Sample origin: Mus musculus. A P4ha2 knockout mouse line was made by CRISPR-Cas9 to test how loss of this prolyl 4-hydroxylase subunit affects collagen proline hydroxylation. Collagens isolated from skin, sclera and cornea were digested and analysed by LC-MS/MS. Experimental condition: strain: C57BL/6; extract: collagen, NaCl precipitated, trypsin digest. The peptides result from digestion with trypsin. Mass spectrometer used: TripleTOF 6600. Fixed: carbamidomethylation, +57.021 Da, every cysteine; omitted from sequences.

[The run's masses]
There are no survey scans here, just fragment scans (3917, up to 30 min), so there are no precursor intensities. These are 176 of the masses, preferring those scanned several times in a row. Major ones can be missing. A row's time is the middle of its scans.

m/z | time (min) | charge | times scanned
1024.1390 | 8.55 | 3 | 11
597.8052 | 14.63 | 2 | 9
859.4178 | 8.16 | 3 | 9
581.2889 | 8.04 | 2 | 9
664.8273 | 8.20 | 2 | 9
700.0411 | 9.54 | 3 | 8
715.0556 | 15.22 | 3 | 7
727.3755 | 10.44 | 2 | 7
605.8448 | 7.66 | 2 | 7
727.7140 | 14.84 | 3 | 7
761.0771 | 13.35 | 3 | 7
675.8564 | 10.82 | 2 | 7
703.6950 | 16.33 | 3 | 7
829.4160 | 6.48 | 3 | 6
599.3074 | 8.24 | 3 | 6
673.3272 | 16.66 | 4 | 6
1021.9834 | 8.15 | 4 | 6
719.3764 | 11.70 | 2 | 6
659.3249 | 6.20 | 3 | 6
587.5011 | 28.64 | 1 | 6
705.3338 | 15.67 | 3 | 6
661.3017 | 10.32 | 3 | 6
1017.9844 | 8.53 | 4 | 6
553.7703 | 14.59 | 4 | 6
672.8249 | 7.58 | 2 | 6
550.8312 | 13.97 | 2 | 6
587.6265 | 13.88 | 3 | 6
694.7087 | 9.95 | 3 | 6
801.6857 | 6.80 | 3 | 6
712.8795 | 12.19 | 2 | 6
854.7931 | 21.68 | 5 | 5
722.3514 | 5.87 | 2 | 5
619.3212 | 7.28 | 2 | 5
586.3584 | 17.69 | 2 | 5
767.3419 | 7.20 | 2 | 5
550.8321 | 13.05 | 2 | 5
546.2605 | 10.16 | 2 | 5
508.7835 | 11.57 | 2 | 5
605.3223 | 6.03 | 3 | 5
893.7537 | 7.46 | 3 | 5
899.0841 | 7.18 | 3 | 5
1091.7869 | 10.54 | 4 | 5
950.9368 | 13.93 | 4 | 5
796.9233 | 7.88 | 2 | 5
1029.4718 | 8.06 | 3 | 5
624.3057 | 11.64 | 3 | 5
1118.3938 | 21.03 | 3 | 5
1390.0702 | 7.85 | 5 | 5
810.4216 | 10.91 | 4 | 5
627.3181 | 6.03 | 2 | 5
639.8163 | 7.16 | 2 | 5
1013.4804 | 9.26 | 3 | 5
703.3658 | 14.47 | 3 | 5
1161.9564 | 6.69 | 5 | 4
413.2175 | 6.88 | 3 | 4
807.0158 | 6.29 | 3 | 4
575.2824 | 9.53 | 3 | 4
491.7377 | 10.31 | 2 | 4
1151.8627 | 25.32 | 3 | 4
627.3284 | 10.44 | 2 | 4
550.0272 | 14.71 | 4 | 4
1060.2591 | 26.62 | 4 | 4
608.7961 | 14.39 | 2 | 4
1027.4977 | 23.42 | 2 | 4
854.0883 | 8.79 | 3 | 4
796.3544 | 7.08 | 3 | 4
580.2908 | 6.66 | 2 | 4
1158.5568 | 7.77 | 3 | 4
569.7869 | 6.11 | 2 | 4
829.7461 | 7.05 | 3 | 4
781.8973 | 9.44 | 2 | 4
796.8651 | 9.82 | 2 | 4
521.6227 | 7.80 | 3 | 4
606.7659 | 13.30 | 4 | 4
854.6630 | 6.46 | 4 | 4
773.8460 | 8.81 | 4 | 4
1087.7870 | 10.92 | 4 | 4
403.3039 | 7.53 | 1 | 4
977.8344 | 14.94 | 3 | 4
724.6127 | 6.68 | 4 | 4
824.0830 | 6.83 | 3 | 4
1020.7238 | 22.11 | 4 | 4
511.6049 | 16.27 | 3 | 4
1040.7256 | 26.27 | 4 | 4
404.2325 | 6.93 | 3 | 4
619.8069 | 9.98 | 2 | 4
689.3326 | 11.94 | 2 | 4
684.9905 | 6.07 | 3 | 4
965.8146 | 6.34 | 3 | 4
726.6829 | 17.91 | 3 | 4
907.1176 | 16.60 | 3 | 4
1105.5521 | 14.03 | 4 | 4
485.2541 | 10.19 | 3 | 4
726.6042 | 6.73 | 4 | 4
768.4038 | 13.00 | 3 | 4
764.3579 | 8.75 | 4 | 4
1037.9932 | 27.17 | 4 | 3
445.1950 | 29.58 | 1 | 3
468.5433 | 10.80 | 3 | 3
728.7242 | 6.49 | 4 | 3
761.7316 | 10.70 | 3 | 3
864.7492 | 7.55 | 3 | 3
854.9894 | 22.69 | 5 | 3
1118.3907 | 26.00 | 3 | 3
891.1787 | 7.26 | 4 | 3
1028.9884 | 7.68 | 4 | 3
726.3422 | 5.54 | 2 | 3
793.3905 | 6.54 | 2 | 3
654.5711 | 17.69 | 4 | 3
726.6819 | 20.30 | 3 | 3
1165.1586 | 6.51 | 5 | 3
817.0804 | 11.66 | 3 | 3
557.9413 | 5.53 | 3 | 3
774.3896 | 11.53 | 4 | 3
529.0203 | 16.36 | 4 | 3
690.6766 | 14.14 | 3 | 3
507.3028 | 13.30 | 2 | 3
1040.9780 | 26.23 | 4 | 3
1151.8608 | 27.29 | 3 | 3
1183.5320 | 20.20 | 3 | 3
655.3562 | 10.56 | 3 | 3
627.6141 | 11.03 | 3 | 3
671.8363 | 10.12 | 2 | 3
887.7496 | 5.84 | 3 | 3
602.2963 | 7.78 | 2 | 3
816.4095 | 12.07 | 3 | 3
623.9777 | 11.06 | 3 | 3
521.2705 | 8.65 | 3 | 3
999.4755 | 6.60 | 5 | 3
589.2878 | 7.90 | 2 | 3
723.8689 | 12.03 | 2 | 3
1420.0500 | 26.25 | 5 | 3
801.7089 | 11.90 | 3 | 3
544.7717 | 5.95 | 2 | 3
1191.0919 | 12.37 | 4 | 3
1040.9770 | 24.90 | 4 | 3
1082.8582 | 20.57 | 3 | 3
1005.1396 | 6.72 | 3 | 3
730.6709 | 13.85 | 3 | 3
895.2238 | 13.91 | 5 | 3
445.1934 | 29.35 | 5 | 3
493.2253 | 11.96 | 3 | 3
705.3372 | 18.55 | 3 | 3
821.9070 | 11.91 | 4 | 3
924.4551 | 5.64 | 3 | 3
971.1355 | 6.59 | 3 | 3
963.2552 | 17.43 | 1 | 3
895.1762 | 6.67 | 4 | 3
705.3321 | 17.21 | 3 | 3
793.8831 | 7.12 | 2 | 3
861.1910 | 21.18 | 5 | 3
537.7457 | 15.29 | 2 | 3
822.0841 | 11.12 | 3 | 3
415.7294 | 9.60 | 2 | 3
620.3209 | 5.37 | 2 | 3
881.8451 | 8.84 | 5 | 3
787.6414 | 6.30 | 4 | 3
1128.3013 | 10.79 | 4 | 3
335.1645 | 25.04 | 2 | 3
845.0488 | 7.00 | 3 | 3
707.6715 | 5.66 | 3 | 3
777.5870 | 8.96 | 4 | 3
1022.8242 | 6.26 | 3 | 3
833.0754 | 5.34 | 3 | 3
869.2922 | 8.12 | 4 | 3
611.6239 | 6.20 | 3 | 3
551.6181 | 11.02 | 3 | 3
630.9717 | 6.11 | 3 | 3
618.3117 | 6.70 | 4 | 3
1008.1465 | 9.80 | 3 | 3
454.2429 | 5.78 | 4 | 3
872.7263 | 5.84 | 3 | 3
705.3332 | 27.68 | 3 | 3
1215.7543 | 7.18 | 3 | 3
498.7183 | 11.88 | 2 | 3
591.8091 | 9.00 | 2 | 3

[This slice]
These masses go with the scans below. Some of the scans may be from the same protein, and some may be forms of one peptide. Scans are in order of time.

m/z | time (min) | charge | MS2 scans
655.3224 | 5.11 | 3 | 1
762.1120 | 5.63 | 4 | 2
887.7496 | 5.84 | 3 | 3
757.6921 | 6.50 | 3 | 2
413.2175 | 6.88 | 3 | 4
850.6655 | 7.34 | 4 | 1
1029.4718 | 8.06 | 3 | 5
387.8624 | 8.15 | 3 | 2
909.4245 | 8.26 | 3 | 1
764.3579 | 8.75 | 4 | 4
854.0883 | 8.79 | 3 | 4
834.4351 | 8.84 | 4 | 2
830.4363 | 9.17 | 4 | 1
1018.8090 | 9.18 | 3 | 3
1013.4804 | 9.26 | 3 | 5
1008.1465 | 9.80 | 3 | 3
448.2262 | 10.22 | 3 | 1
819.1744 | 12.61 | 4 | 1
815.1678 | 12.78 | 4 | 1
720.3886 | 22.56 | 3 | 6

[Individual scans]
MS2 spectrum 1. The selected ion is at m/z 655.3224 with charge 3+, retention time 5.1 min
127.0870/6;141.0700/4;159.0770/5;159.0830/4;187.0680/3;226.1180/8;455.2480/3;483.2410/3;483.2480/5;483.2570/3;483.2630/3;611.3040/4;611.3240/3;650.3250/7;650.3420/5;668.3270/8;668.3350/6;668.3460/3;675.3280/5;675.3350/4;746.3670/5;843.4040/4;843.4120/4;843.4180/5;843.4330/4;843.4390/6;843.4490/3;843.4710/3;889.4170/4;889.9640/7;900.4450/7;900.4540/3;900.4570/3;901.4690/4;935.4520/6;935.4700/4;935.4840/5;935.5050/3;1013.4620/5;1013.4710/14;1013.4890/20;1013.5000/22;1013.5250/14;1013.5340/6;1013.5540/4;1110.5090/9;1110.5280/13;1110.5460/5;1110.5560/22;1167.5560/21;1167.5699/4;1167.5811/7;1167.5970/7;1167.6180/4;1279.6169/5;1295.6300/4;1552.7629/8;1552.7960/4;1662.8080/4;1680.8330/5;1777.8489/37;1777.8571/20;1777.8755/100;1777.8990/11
Peptide: GEPGATGVQGPP(ox)GPAGEEGKR
Confidence: fair
Runners-up: none in contention
Fragment annotation: 675.3350 y6; 746.3670 y7; 843.4330 y8; 900.4540 y9; 1013.5000 y10; 1110.5560 y11; 1167.5699 y12; 1295.6300 y13; 1552.7629 y16; 1680.8330 y18; 1777.8755 y19; 187.0680 b2; 1662.8080 y18-H2O; 159.0770 a2; 226.1180 internal PGA; 483.2570 internal PGATGV

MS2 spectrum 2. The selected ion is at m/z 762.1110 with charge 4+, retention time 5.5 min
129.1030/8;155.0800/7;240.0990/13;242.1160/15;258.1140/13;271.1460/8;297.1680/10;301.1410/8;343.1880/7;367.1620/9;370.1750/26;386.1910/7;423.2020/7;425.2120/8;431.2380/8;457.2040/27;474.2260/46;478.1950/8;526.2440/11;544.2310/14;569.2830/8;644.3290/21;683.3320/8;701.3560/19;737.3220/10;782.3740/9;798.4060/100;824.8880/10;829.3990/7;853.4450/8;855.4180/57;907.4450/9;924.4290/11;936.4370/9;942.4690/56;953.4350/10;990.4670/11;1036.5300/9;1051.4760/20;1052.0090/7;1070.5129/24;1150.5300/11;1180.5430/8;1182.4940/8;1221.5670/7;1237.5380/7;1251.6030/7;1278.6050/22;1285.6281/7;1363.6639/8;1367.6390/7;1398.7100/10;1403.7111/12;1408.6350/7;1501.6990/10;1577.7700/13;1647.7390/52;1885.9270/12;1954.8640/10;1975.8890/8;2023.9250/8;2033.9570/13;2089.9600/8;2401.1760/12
Peptide: GPSGAP(ox)GPDGNKGEAGAVGAPGSAGASGPGGLP(ox)GER
Confidence: speculative
Runners-up: none in contention
Fragment annotation: 474.2260 y4; 644.3290 y6; 701.3560 y7; 798.4060 y8; 855.4180 y9; 942.4690 y10; 1070.5129 y12; 1285.6281 y15; 155.0800 b2; 242.1160 b3; 370.1750 b5; 1051.4760 b12; 526.2440 b12^2; 1237.5380 b14; 1975.8890 b24; 457.2040 y4-NH3; 683.3320 y16-NH3^2; 1221.5670 b31-NH3^2

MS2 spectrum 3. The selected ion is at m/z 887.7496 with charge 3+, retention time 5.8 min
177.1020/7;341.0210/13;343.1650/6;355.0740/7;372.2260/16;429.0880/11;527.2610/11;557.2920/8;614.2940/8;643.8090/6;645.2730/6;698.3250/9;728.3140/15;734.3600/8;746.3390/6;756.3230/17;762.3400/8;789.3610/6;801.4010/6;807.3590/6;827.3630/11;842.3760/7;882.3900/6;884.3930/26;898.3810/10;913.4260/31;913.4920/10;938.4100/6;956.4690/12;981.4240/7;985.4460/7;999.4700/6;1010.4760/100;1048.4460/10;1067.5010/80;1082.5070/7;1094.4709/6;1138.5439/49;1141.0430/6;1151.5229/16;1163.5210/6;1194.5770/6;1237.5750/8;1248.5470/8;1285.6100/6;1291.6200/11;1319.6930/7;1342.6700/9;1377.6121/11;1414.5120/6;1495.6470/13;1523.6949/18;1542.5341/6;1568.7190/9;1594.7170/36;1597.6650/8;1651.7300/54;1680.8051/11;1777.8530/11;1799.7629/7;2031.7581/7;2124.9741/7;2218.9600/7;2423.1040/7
Peptide: GAP(ox)GDRGEAGPP(ox)GPAGFAGPP(ox)GADGQPGAK
Confidence: tentative
Runners-up: none in contention
Fragment annotation: 372.2260 y4; 557.2920 y6; 913.4260 y10; 1010.4760 y11; 1067.5010 y12; 1138.5439 y13; 1285.6100 y14; 1680.8051 y19; 1777.8530 y20; 756.3230 b8; 827.3630 b9; 884.3930 b10; 981.4240 b11; 1094.4709 b12; 1151.5229 b13; 1248.5470 b14; 1523.6949 b17; 762.3400 b17^2; 1594.7170 b18; 1651.7300 b19; 698.3250 y16-H2O^2; 789.3610 b18-NH3^2

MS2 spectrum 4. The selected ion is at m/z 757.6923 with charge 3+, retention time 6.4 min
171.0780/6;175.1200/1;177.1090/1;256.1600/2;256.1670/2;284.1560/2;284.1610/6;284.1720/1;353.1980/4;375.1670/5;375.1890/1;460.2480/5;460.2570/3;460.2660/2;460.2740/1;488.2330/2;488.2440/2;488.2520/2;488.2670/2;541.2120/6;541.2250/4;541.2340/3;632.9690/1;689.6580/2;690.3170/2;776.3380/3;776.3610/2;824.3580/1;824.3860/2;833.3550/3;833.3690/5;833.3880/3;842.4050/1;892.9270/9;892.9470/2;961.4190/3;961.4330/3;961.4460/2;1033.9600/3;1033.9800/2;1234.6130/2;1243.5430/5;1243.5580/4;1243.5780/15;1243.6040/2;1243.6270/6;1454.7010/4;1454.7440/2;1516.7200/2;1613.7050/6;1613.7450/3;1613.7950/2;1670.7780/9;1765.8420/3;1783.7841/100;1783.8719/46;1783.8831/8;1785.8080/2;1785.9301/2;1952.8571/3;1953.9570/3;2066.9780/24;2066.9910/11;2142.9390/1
Peptide: GFP(ox)GLP(ox)GPSGEPGKQGPSGSSGER
Confidence: good
Runners-up: none in contention
Fragment annotation: 175.1200 y1; 776.3610 y8; 833.3690 y9; 961.4330 y10; 1243.6040 y13; 1516.7200 y16; 1613.7450 y17; 1670.7780 y18; 1953.9570 y21; 2066.9780 y22; 1033.9800 y22^2; 375.1670 b4; 488.2520 b5; 842.4050 b9; 1765.8420 y19-H2O; 824.3860 b9-H2O; 460.2570 a5

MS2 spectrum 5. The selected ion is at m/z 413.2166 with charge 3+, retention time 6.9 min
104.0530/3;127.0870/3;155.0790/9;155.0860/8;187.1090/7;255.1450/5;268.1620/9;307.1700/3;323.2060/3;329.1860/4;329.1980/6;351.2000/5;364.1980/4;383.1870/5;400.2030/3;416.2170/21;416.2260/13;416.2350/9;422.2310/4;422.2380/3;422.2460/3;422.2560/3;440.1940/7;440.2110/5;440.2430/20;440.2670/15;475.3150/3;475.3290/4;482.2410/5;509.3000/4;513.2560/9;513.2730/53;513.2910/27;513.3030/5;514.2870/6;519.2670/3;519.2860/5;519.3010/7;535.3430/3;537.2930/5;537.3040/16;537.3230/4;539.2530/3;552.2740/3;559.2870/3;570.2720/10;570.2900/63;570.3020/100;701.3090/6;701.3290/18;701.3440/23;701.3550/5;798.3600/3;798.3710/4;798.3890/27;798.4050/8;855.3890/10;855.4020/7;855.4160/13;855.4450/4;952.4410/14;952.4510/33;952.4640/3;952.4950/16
Peptide: VSVPGPMGPSGPR
Confidence: firm
Runners-up: none in contention
Fragment annotation: 329.1980 y3; 416.2260 y4; 513.2730 y5; 570.3020 y6; 701.3440 y7; 798.3890 y8; 855.4160 y9; 952.4640 y10; 187.1090 b2; 440.2430 b5; 537.3040 b6; 255.1450 y2-NH3; 268.1620 b3-H2O; 422.2380 b5-H2O; 519.2860 b6-H2O; 440.1940 internal PGPMG; 104.0530 Imm-M

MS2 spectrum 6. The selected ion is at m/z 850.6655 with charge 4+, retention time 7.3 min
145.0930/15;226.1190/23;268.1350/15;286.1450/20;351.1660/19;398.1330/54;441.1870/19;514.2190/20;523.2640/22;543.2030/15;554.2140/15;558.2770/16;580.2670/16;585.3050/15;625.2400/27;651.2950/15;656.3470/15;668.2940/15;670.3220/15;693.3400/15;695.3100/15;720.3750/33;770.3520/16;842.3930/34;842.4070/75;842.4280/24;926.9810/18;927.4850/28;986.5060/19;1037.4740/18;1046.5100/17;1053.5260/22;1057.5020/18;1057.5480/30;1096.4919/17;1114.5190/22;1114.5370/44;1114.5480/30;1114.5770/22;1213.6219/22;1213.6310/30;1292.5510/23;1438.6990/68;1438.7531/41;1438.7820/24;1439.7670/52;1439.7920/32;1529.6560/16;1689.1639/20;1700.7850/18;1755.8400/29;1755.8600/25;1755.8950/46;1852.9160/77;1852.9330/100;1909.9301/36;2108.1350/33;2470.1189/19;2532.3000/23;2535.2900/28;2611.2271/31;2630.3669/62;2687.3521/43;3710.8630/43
Peptide: no peptide assigned

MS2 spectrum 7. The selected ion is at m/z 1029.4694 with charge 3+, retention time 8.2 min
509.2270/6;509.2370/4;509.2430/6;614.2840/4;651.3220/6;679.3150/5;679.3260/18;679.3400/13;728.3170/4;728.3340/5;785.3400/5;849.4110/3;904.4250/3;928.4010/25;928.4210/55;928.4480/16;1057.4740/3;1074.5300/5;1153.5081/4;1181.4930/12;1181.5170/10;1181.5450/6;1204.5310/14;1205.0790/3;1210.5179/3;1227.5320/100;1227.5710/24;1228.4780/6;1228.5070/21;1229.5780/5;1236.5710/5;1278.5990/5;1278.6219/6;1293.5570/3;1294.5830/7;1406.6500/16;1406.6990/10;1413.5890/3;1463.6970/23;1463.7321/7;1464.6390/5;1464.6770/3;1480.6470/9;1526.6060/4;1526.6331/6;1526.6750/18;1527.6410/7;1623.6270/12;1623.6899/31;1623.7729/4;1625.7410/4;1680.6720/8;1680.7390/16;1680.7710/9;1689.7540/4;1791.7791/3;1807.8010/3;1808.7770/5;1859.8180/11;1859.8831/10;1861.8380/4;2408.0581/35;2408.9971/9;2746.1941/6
Peptide: GLP(ox)GP(ox)PGAP(ox)GPQGFQGPP(ox)GEP(ox)GEP(ox)GGSGPMGPR
Confidence: speculative
Runners-up: GLP(ox)GPP(ox)GAP(ox)GPQGFQGPP(ox)GEP(ox)GEPGGSGPM(ox)GPR [speculative]
The doubt is over which residue is modified.
Fragment annotation for the leading candidate: 928.4210 y10; 1057.4740 y11; 1227.5320 y13; 614.2840 y13^2; 1413.5890 y15; 1526.6331 y16; 1623.6899 y17; 1680.7390 y18; 1808.7770 y19; 2408.0581 y25; 1204.5310 y25^2; 2746.1941 y29; 679.3400 b8; 849.4110 b10; 1074.5300 b12; 1278.6219 b14; 1406.6500 b15; 1463.6970 b16; 1859.8831 b20; 1210.5179 y13-NH3; 1791.7791 y19-NH3; 928.4480 b11-H2O; 509.2370 internal P(ox)GP(ox)PGA; 1527.6410 y16 isotope

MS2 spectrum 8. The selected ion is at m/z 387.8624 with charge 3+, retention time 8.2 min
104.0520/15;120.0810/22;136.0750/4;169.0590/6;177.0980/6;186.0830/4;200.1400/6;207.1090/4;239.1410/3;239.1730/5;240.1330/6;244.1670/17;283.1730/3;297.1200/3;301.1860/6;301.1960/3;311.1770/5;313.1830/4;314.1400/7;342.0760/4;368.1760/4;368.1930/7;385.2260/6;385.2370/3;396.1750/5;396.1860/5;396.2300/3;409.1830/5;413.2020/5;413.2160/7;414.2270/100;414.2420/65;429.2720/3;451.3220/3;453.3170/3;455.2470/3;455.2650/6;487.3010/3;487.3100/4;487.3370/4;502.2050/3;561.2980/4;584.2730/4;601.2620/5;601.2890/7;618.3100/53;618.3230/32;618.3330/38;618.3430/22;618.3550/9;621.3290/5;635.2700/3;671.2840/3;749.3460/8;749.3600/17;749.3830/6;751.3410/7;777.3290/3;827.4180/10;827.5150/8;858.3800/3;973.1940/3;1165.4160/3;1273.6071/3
Peptide: GQAGVMGFP(ox)GPK
Confidence: good
Runners-up: none in contention
Fragment annotation: 244.1670 y2; 301.1860 y3; 414.2420 y4; 561.2980 y5; 618.3230 y6; 749.3600 y7; 314.1400 b4; 413.2160 b5; 283.1730 y3-H2O; 601.2890 y6-NH3; 169.0590 b2-NH3; 297.1200 b4-NH3; 396.1860 b5-NH3; 104.0520 Imm-M; 120.0810 Imm-F

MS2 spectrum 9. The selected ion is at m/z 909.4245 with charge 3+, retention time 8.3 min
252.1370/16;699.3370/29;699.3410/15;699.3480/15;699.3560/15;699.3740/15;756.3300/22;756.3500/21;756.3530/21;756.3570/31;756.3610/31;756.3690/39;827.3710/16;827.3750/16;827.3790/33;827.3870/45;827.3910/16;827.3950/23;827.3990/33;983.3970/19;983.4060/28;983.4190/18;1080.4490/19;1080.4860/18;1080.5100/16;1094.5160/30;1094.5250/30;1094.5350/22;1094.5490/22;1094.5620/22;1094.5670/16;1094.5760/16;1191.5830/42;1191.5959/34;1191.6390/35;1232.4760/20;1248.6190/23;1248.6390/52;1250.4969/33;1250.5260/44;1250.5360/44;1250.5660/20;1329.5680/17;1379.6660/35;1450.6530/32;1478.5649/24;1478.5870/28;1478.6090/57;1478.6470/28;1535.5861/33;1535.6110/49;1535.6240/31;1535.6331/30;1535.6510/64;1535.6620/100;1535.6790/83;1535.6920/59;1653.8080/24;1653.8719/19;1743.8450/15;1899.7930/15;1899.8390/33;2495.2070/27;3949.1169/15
Peptide: (pyro)-QGPSGSSGERGPP(ox)GPMGPPGLAGPPGESGR
Confidence: good
Runners-up: none in contention
Fragment annotation: 699.3410 y7; 756.3610 y8; 827.3990 y9; 1094.5620 y12; 1191.5959 y13; 1248.6390 y14; 1379.6660 y15; 1743.8450 y19; 983.4190 b11; 1080.4860 b12; 1250.5360 b14; 1478.6470 b16; 1535.6510 b17; 1899.8390 b21; 1329.5680 b15-H2O

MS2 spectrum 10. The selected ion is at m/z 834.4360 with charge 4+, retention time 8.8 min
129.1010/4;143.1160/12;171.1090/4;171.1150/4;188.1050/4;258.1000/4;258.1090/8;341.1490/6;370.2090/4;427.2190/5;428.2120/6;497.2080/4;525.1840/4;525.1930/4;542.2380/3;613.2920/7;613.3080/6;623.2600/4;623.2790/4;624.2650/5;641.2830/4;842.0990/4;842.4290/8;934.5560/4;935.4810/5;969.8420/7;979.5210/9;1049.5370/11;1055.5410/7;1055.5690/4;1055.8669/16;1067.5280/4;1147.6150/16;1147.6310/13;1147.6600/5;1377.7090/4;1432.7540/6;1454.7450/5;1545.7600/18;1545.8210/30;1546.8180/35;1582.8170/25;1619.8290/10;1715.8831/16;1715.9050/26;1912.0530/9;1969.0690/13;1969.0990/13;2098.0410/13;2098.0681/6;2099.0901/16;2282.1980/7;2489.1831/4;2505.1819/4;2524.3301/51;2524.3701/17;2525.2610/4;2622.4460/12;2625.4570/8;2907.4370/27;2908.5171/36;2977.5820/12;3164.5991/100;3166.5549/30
Peptide: GLP(ox)GSP(ox)GNVGPSGKEGPVGLP(ox)GIDGRP(ox)GPIGPAGPR
Confidence: speculative
Runners-up: none in contention
Fragment annotation: 1147.6310 y12; 1432.7540 y15; 1545.8210 y16; 1715.9050 y18; 1912.0530 y20; 1969.0690 y21; 2098.0681 y22; 1049.5370 y22^2; 2524.3301 y27; 842.0990 y27^3; 969.8420 y31^3; 3164.5991 y34; 1582.8170 y34^2; 1055.5410 y34^3; 171.1150 b2; 428.2120 b5; 1619.8290 b18; 143.1160 a2; 258.1090 internal P(ox)GS; 370.2090 internal PSGK; 842.4290 y27^3 isotope; 1055.8669 y34^3 isotope; 1546.8180 y16 isotope

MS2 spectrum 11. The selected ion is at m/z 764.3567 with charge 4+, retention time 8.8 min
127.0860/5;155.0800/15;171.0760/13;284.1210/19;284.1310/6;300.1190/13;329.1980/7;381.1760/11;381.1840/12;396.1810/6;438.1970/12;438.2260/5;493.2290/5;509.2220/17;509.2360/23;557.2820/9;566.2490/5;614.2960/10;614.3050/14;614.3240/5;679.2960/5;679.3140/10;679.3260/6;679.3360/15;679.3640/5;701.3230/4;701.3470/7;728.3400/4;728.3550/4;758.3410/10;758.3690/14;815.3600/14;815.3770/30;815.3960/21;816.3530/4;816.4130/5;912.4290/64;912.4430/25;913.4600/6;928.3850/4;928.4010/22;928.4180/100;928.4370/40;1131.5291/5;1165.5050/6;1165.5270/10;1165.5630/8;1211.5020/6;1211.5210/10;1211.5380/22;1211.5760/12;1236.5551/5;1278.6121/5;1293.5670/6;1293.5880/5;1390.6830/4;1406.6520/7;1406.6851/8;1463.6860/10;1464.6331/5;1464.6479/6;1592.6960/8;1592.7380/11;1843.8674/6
Peptide: GLP(ox)GPP(ox)GAP(ox)GPQGFQGPPGEP(ox)GEPGGSGPMGPR
Confidence: speculative
Runners-up: GLP(ox)GPP(ox)GAP(ox)GPQGFQGPPGEPGEP(ox)GGSGPMGPR [speculative]
The doubt is over which residue is modified.
Fragment annotation for the leading candidate: 329.1980 y3; 557.2820 y5; 614.3050 y6; 701.3470 y7; 758.3690 y8; 815.3770 y9; 912.4290 y10; 1211.5380 y13; 438.2260 b5; 679.3360 b8; 1131.5291 b13; 1278.6121 b14; 1406.6851 b15; 1463.6860 b16; 1843.8674 b20; 816.3530 y18-NH3^2; 928.4370 b11-H2O; 284.1210 internal PGE; 300.1190 internal GEP(ox); 381.1760 internal P(ox)GPP(ox); 438.1970 internal P(ox)GPP(ox)G; 509.2360 internal P(ox)GPP(ox)GA

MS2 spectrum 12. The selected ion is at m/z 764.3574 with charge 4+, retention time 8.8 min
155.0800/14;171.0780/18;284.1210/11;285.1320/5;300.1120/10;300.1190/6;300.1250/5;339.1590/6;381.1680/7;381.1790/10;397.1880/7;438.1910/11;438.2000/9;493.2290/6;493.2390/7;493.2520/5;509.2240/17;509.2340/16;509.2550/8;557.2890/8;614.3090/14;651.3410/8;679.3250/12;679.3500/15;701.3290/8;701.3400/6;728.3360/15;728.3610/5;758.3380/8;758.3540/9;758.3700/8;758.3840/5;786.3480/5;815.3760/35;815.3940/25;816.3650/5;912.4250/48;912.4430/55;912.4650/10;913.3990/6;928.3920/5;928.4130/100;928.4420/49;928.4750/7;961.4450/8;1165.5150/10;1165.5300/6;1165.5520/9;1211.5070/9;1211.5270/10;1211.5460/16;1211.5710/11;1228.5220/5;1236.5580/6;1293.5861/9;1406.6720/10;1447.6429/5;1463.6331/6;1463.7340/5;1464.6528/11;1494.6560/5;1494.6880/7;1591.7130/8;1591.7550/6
Peptide: GLP(ox)GPP(ox)GAP(ox)GPQGFQGPPGEPGEP(ox)GGSGPMGPR
Confidence: speculative
Runners-up: none in contention
Fragment annotation: 557.2890 y5; 614.3090 y6; 701.3400 y7; 758.3540 y8; 815.3760 y9; 928.4420 y10; 1211.5460 y13; 1494.6560 y16; 1591.7130 y17; 679.3500 b8; 1406.6720 b15; 816.3650 y18-NH3^2; 300.1190 internal GEP(ox); 381.1790 internal P(ox)GPP(ox); 438.2000 internal P(ox)GPP(ox)G; 509.2340 internal P(ox)GPP(ox)GA

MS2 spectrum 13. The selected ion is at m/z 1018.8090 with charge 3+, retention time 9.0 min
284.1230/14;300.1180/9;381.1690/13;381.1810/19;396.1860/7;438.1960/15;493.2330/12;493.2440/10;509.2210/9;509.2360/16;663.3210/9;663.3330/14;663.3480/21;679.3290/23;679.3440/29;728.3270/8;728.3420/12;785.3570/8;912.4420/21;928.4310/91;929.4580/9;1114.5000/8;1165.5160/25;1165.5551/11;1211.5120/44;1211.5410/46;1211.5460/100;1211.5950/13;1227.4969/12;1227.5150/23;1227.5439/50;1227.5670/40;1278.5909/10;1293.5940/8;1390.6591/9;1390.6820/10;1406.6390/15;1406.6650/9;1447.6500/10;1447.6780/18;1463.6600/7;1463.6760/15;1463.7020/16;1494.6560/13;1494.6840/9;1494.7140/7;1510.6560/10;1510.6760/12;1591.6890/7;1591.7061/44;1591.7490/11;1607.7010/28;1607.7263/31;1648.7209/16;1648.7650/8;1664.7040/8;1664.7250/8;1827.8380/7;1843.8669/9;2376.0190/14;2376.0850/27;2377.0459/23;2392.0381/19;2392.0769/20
Peptide: GLP(ox)GPP(ox)GAP(ox)GPQGFQGPPGEPGEP(ox)GGSGPMGPR
Confidence: speculative
Runners-up: GLP(ox)GPPGAP(ox)GPQGFQGPP(ox)GEPGEP(ox)GGSGPMGPR [speculative]
The doubt is over which residue is modified.
Fragment annotation for the leading candidate: 928.4310 y10; 1114.5000 y12; 1211.5460 y13; 1494.6560 y16; 1591.7061 y17; 1648.7209 y18; 2376.0850 y25; 679.3440 b8; 1278.5909 b14; 1406.6650 b15; 1463.7020 b16; 1843.8669 b20; 284.1230 internal PGE; 300.1180 internal GEP(ox); 396.1860 internal P(ox)GPQ; 438.1960 internal P(ox)GPP(ox)G; 509.2360 internal P(ox)GPP(ox)GA

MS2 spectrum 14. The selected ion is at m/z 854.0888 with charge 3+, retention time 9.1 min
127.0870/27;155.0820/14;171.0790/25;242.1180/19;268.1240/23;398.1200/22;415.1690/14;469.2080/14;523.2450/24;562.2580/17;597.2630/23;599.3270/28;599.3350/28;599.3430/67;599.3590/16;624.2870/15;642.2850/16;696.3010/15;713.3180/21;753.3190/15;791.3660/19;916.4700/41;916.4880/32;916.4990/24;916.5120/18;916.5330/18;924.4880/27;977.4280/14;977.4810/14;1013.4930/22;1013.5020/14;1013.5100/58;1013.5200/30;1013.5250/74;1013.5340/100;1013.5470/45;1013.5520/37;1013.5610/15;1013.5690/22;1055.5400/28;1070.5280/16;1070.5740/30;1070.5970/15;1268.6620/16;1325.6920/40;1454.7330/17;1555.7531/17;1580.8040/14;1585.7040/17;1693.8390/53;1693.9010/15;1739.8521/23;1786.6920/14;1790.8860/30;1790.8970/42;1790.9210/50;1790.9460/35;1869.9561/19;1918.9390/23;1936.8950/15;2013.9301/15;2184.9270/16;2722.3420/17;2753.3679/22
Peptide: GNDGAVGAAGPP(ox)GPTGPTGPP(ox)GFPGAVGAK
Confidence: speculative
Runners-up: none in contention
Fragment annotation: 599.3590 y7; 916.4880 y10; 1013.5470 y11; 1070.5740 y12; 1268.6620 y14; 1325.6920 y15; 1580.8040 y18; 1693.8390 y19; 1790.8970 y20; 1918.9390 y22; 642.2850 b8; 713.3180 b9; 696.3010 b9-NH3; 753.3190 b10-NH3

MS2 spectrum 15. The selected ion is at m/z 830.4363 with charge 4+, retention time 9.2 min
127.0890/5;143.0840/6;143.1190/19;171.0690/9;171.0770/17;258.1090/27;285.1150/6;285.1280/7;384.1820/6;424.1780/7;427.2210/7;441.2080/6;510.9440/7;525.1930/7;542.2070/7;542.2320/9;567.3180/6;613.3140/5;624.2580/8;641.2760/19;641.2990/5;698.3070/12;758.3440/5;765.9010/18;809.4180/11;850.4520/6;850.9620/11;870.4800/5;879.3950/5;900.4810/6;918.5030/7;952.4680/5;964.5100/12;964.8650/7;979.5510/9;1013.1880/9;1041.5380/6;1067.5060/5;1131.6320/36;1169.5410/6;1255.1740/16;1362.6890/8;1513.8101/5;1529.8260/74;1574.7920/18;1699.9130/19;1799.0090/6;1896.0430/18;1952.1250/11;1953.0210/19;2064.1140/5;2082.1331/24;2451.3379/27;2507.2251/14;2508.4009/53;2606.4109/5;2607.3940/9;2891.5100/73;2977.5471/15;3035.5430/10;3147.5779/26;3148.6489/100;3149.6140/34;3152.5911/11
Peptide: GLP(ox)GSP(ox)GNVGPSGKEGPVGLP(ox)GIDGRPGPIGPAGPR
Confidence: speculative
Runners-up: none in contention
Fragment annotation: 918.5030 y10; 1131.6320 y12; 1529.8260 y16; 1699.9130 y18; 850.4520 y18^2; 567.3180 y18^3; 1799.0090 y19; 1896.0430 y20; 2082.1331 y22; 1041.5380 y22^2; 2451.3379 y26; 2607.3940 y28; 2891.5100 y31; 964.5100 y31^3; 3035.5430 y33; 3148.6489 y34; 1574.7920 y34^2; 2064.1140 y22-H2O; 143.1190 a2; 171.0770 internal P(ox)G; 258.1090 internal P(ox)GS; 441.2080 internal P(ox)GNVG

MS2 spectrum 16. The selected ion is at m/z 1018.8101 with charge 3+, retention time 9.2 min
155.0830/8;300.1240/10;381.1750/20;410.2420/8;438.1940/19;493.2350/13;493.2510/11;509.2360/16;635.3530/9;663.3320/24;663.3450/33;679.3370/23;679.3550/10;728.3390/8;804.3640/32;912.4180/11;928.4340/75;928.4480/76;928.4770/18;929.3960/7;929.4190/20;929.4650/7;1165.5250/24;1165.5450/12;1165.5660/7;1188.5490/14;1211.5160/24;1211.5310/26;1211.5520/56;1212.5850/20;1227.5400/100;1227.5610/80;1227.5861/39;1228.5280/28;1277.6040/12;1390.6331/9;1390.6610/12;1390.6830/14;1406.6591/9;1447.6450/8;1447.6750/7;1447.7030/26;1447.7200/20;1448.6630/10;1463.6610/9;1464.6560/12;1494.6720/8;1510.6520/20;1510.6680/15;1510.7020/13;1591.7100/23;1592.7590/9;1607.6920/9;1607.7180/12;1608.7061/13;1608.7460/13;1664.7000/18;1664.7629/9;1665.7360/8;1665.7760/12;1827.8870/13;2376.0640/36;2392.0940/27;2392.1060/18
Peptide: GLP(ox)GPP(ox)GAPGPQGFQGPP(ox)GEPGEP(ox)GGSGPMGPR
Confidence: speculative
Runners-up: GLP(ox)GPP(ox)GAPGPQGFQGPPGEP(ox)GEP(ox)GGSGPMGPR [speculative]
The doubt is over which residue is modified.
Fragment annotation for the leading candidate: 928.4340 y10; 1211.5520 y13; 1510.6520 y16; 1607.7180 y17; 804.3640 y17^2; 2376.0640 y25; 1188.5490 y25^2; 679.3370 b8; 1390.6830 b15; 1447.7030 b16; 509.2360 internal P(ox)GPP(ox)GA

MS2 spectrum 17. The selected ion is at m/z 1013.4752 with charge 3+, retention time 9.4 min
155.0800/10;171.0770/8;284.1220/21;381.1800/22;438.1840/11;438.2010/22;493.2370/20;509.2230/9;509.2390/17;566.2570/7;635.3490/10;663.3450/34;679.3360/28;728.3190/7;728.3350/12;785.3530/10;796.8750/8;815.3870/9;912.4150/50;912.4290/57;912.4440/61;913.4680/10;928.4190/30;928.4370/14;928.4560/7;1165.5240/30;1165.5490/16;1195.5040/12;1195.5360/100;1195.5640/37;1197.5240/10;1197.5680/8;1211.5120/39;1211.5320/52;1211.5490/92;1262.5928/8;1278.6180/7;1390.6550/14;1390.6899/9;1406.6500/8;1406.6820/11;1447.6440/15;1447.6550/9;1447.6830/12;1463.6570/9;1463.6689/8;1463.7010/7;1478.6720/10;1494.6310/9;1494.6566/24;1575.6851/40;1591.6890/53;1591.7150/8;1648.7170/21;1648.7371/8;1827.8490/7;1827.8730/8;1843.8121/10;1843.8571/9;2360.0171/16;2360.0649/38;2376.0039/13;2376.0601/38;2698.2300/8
Peptide: GLP(ox)GPPGAP(ox)GPQGFQGPPGEP(ox)GEPGGSGPMGPR
Confidence: speculative
Runners-up: GLP(ox)GPPGAP(ox)GPQGFQGPP(ox)GEPGEPGGSGPMGPR [speculative]; GLPGPP(ox)GAP(ox)GPQGFQGPP(ox)GEPGEPGGSGPMGPR [speculative]
The doubt is over which residue is modified.
Fragment annotation for the leading candidate: 815.3870 y9; 912.4290 y10; 1211.5490 y13; 1494.6566 y16; 1591.7150 y17; 1648.7371 y18; 2376.0601 y25; 2698.2300 y29; 663.3450 b8; 1262.5928 b14; 1390.6899 b15; 1447.6830 b16; 1827.8730 b20; 912.4440 b11-H2O; 635.3490 a8; 284.1220 internal PGE; 493.2370 internal P(ox)GPPGA

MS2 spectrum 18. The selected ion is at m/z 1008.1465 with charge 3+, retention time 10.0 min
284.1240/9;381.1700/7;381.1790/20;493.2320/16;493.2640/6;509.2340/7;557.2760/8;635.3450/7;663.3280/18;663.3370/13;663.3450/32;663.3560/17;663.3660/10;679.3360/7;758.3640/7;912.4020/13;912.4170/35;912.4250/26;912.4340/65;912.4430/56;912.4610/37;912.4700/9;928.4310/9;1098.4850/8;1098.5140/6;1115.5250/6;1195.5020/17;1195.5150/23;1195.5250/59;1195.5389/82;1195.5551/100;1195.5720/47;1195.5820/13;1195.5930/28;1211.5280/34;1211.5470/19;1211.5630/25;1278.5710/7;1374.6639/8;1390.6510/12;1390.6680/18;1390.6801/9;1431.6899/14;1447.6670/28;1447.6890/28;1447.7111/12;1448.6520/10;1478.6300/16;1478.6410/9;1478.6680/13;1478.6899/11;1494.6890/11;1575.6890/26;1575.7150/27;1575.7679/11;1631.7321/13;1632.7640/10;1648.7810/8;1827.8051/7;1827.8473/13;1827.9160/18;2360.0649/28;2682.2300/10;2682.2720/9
Peptide: GLP(ox)GPPGAP(ox)GPQGFQGPPGEPGEPGGSGPMGPR
Confidence: speculative
Runners-up: GLPGPP(ox)GAP(ox)GPQGFQGPPGEPGEPGGSGPMGPR [speculative]
The doubt is over which residue is modified.
Fragment annotation for the leading candidate: 557.2760 y5; 758.3640 y8; 912.4340 y10; 1098.5140 y12; 1195.5551 y13; 1478.6680 y16; 1575.7150 y17; 1632.7640 y18; 2360.0649 y25; 2682.2300 y29; 663.3450 b8; 1390.6801 b15; 1447.6890 b16; 1827.8473 b20; 1115.5250 y24-NH3^2; 912.4610 b11-H2O; 284.1240 internal PGE; 381.1790 internal PPGE

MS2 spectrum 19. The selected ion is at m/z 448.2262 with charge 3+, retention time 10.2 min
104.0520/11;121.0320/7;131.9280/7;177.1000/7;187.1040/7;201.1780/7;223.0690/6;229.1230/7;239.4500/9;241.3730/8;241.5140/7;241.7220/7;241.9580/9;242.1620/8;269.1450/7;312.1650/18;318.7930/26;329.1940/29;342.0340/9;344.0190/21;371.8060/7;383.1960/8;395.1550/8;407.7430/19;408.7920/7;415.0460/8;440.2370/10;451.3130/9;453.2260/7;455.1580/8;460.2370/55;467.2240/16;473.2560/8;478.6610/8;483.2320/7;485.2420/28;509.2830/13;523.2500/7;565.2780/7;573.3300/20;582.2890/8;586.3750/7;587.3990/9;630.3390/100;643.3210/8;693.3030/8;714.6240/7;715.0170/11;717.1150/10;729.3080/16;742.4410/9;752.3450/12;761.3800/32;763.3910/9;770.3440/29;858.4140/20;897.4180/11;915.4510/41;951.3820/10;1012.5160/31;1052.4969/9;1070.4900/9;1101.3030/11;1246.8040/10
Peptide: VSSGPGPMGLMGPR
Confidence: firm
Runners-up: none in contention
Fragment annotation: 329.1940 y3; 460.2370 y4; 630.3390 y6; 761.3800 y7; 915.4510 y9; 1012.5160 y10; 187.1040 b2; 485.2420 b6; 582.2890 b7; 770.3440 b9; 312.1650 y3-NH3; 1052.4969 y11-NH3; 467.2240 b6-H2O; 752.3450 b9-H2O; 104.0520 Imm-M

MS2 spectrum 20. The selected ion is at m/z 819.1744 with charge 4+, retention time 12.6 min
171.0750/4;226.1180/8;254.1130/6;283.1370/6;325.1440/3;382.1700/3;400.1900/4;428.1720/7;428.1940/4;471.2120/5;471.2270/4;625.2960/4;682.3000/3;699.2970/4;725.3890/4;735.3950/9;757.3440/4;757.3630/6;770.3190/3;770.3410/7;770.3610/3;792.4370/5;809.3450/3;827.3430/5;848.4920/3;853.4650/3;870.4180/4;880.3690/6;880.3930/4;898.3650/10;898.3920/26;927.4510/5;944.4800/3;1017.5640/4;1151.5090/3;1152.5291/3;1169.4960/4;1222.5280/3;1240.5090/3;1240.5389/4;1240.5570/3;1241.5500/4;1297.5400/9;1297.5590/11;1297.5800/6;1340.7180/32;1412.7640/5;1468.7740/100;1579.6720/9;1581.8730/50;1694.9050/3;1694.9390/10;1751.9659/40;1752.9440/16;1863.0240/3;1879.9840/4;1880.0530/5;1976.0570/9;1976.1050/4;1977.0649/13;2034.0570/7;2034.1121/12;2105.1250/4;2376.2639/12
Peptide: GPSGEP(ox)GTAGAP(ox)GTAGPQGLLGAP(ox)GILGLP(ox)GSRGER
Confidence: speculative
Runners-up: none in contention
Fragment annotation: 944.4800 y9; 1340.7180 y13; 1468.7740 y15; 1581.8730 y16; 1694.9390 y17; 1751.9659 y18; 1880.0530 y19; 1977.0649 y20; 2034.1121 y21; 1017.5640 y21^2; 2105.1250 y22; 2376.2639 y25; 428.1720 b5; 699.2970 b8; 770.3410 b9; 827.3430 b10; 898.3920 b11; 1169.4960 b14; 1240.5389 b15; 1297.5590 b16; 1579.6720 b19; 757.3630 y7-NH3; 927.4510 y9-NH3; 1863.0240 y19-NH3; 809.3450 b10-H2O; 880.3690 b11-H2O; 1151.5090 b14-H2O; 1222.5280 b15-H2O; 171.0750 internal P(ox)G; 226.1180 internal PQ; 283.1370 internal GPQ; 471.2270 internal P(ox)GSRG; 1241.5500 b15 isotope

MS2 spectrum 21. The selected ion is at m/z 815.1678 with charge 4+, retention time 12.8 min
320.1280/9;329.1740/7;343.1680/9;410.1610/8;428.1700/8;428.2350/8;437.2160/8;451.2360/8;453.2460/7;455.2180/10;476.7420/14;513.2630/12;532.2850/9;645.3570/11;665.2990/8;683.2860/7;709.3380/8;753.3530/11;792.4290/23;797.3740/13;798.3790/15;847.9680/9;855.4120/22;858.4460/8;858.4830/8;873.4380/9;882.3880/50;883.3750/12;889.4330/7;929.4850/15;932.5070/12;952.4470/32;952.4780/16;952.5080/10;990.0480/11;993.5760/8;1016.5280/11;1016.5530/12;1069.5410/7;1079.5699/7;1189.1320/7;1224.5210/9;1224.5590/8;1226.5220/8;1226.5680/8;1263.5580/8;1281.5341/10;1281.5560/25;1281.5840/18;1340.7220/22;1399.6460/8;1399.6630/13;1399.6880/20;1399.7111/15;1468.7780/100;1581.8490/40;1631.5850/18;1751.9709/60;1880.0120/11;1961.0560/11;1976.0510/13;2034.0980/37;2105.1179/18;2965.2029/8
Peptide: GPSGEPGTAGAP(ox)GTAGPQGLLGAP(ox)GILGLP(ox)GSRGER
Confidence: speculative
Runners-up: none in contention
Fragment annotation: 1340.7220 y13; 1468.7780 y15; 1581.8490 y16; 847.9680 y17^2; 1751.9709 y18; 1880.0120 y19; 2034.0980 y21; 2105.1179 y22; 428.1700 b5; 683.2860 b8; 882.3880 b11; 1224.5590 b15; 1281.5840 b16; 343.1680 y3-H2O; 410.1610 b5-H2O; 665.2990 b8-H2O; 1263.5580 b16-H2O; 455.2180 internal PGTAGA

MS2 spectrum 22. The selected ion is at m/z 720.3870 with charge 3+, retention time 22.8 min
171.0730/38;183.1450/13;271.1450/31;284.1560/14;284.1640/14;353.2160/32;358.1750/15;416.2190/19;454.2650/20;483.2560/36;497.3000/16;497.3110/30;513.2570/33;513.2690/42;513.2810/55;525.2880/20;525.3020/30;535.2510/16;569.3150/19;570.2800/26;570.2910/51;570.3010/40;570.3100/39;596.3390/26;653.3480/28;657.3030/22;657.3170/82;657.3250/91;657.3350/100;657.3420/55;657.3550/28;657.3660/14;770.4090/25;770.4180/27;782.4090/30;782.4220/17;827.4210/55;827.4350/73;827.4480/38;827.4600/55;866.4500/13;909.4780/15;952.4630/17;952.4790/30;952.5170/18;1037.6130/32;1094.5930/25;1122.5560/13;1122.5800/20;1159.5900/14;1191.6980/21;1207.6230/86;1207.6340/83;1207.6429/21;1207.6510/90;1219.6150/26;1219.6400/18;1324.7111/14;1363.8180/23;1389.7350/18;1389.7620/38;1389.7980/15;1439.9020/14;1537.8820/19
Peptide: GLP(ox)GIAGALGEP(ox)GPLGISGPP(ox)GAR
Confidence: tentative
Runners-up: none in contention
Fragment annotation: 416.2190 y4; 513.2810 y5; 570.3010 y6; 657.3350 y7; 770.4180 y8; 827.4350 y9; 1094.5930 y12; 1207.6429 y13; 284.1640 b3; 454.2650 b5; 525.3020 b6; 952.5170 b11; 1122.5800 b13; 1219.6400 b14; 1389.7350 b16; 497.3110 a6; 483.2560 internal P(ox)GIAGA

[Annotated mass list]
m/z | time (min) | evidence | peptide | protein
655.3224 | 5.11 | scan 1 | GEPGATGVQGPP(ox)GPAGEEGKR (uncertain) | Col1a1, if the peptide is right
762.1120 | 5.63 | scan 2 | GPSGAP(ox)GPDGNKGEAGAVGAPGSAGASGPGGLP(ox)GER (only a guess) | Col1a2, if the peptide is right
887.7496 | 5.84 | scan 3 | GAP(ox)GDRGEAGPP(ox)GPAGFAGPP(ox)GADGQPGAK (only a guess) | Col1a1, if the peptide is right
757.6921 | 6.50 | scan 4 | GFP(ox)GLP(ox)GPSGEPGKQGPSGSSGER | Col1a1
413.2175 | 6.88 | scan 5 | VSVPGPMGPSGPR | Col1a1
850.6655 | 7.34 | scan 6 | not assigned | -
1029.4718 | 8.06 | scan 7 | GLP(ox)GP(ox)PGAP(ox)GPQGFQGPP(ox)GEP(ox)GEP(ox)GGSGPMGPR (only a guess) | Col1a1, if the peptide is right
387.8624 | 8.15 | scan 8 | GQAGVMGFP(ox)GPK | Col1a1
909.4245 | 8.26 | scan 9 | (pyro)-QGPSGSSGERGPP(ox)GPMGPPGLAGPPGESGR | Col1a1
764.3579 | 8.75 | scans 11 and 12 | GLP(ox)GPP(ox)GAP(ox)GPQGFQGPPGEPGEP(ox)GGSGPMGPR (only a guess) | Col1a1, if the peptide is right
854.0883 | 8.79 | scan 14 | GNDGAVGAAGPP(ox)GPTGPTGPP(ox)GFPGAVGAK (only a guess) | Col1a1, if the peptide is right
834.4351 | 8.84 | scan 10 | GLP(ox)GSP(ox)GNVGPSGKEGPVGLP(ox)GIDGRP(ox)GPIGPAGPR (only a guess) | Col1a2, if the peptide is right
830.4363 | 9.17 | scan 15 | GLP(ox)GSP(ox)GNVGPSGKEGPVGLP(ox)GIDGRPGPIGPAGPR (only a guess) | Col1a2, if the peptide is right
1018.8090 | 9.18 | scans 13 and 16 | GLP(ox)GPP(ox)GAP(ox)GPQGFQGPPGEPGEP(ox)GGSGPMGPR (only a guess) | Col1a1, if the peptide is right
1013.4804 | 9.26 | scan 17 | GLP(ox)GPPGAP(ox)GPQGFQGPPGEP(ox)GEPGGSGPMGPR (only a guess) | Col1a1, if the peptide is right
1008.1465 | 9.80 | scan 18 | GLP(ox)GPPGAP(ox)GPQGFQGPPGEPGEPGGSGPMGPR (only a guess) | Col1a1, if the peptide is right
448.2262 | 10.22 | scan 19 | VSSGPGPMGLMGPR | Col1a2
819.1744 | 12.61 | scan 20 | GPSGEP(ox)GTAGAP(ox)GTAGPQGLLGAP(ox)GILGLP(ox)GSRGER (only a guess) | Col1a2, if the peptide is right
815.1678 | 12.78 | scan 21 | GPSGEPGTAGAP(ox)GTAGPQGLLGAP(ox)GILGLP(ox)GSRGER (only a guess) | Col1a2, if the peptide is right
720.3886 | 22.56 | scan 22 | GLP(ox)GIAGALGEP(ox)GPLGISGPP(ox)GAR (only a guess) | Col1a2, if the peptide is right

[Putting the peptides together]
- Scans 4, 5, 8 and 9: 4 peptides of Collagen alpha-1(I) chain (Col1a1, P11087). These scans cover residues 164-176, 564-575 and 960-1003 of its 1453 residues. Scans 1, 3, 7, 11, 12, 13, 14, 16, 17 and 18 may belong here too.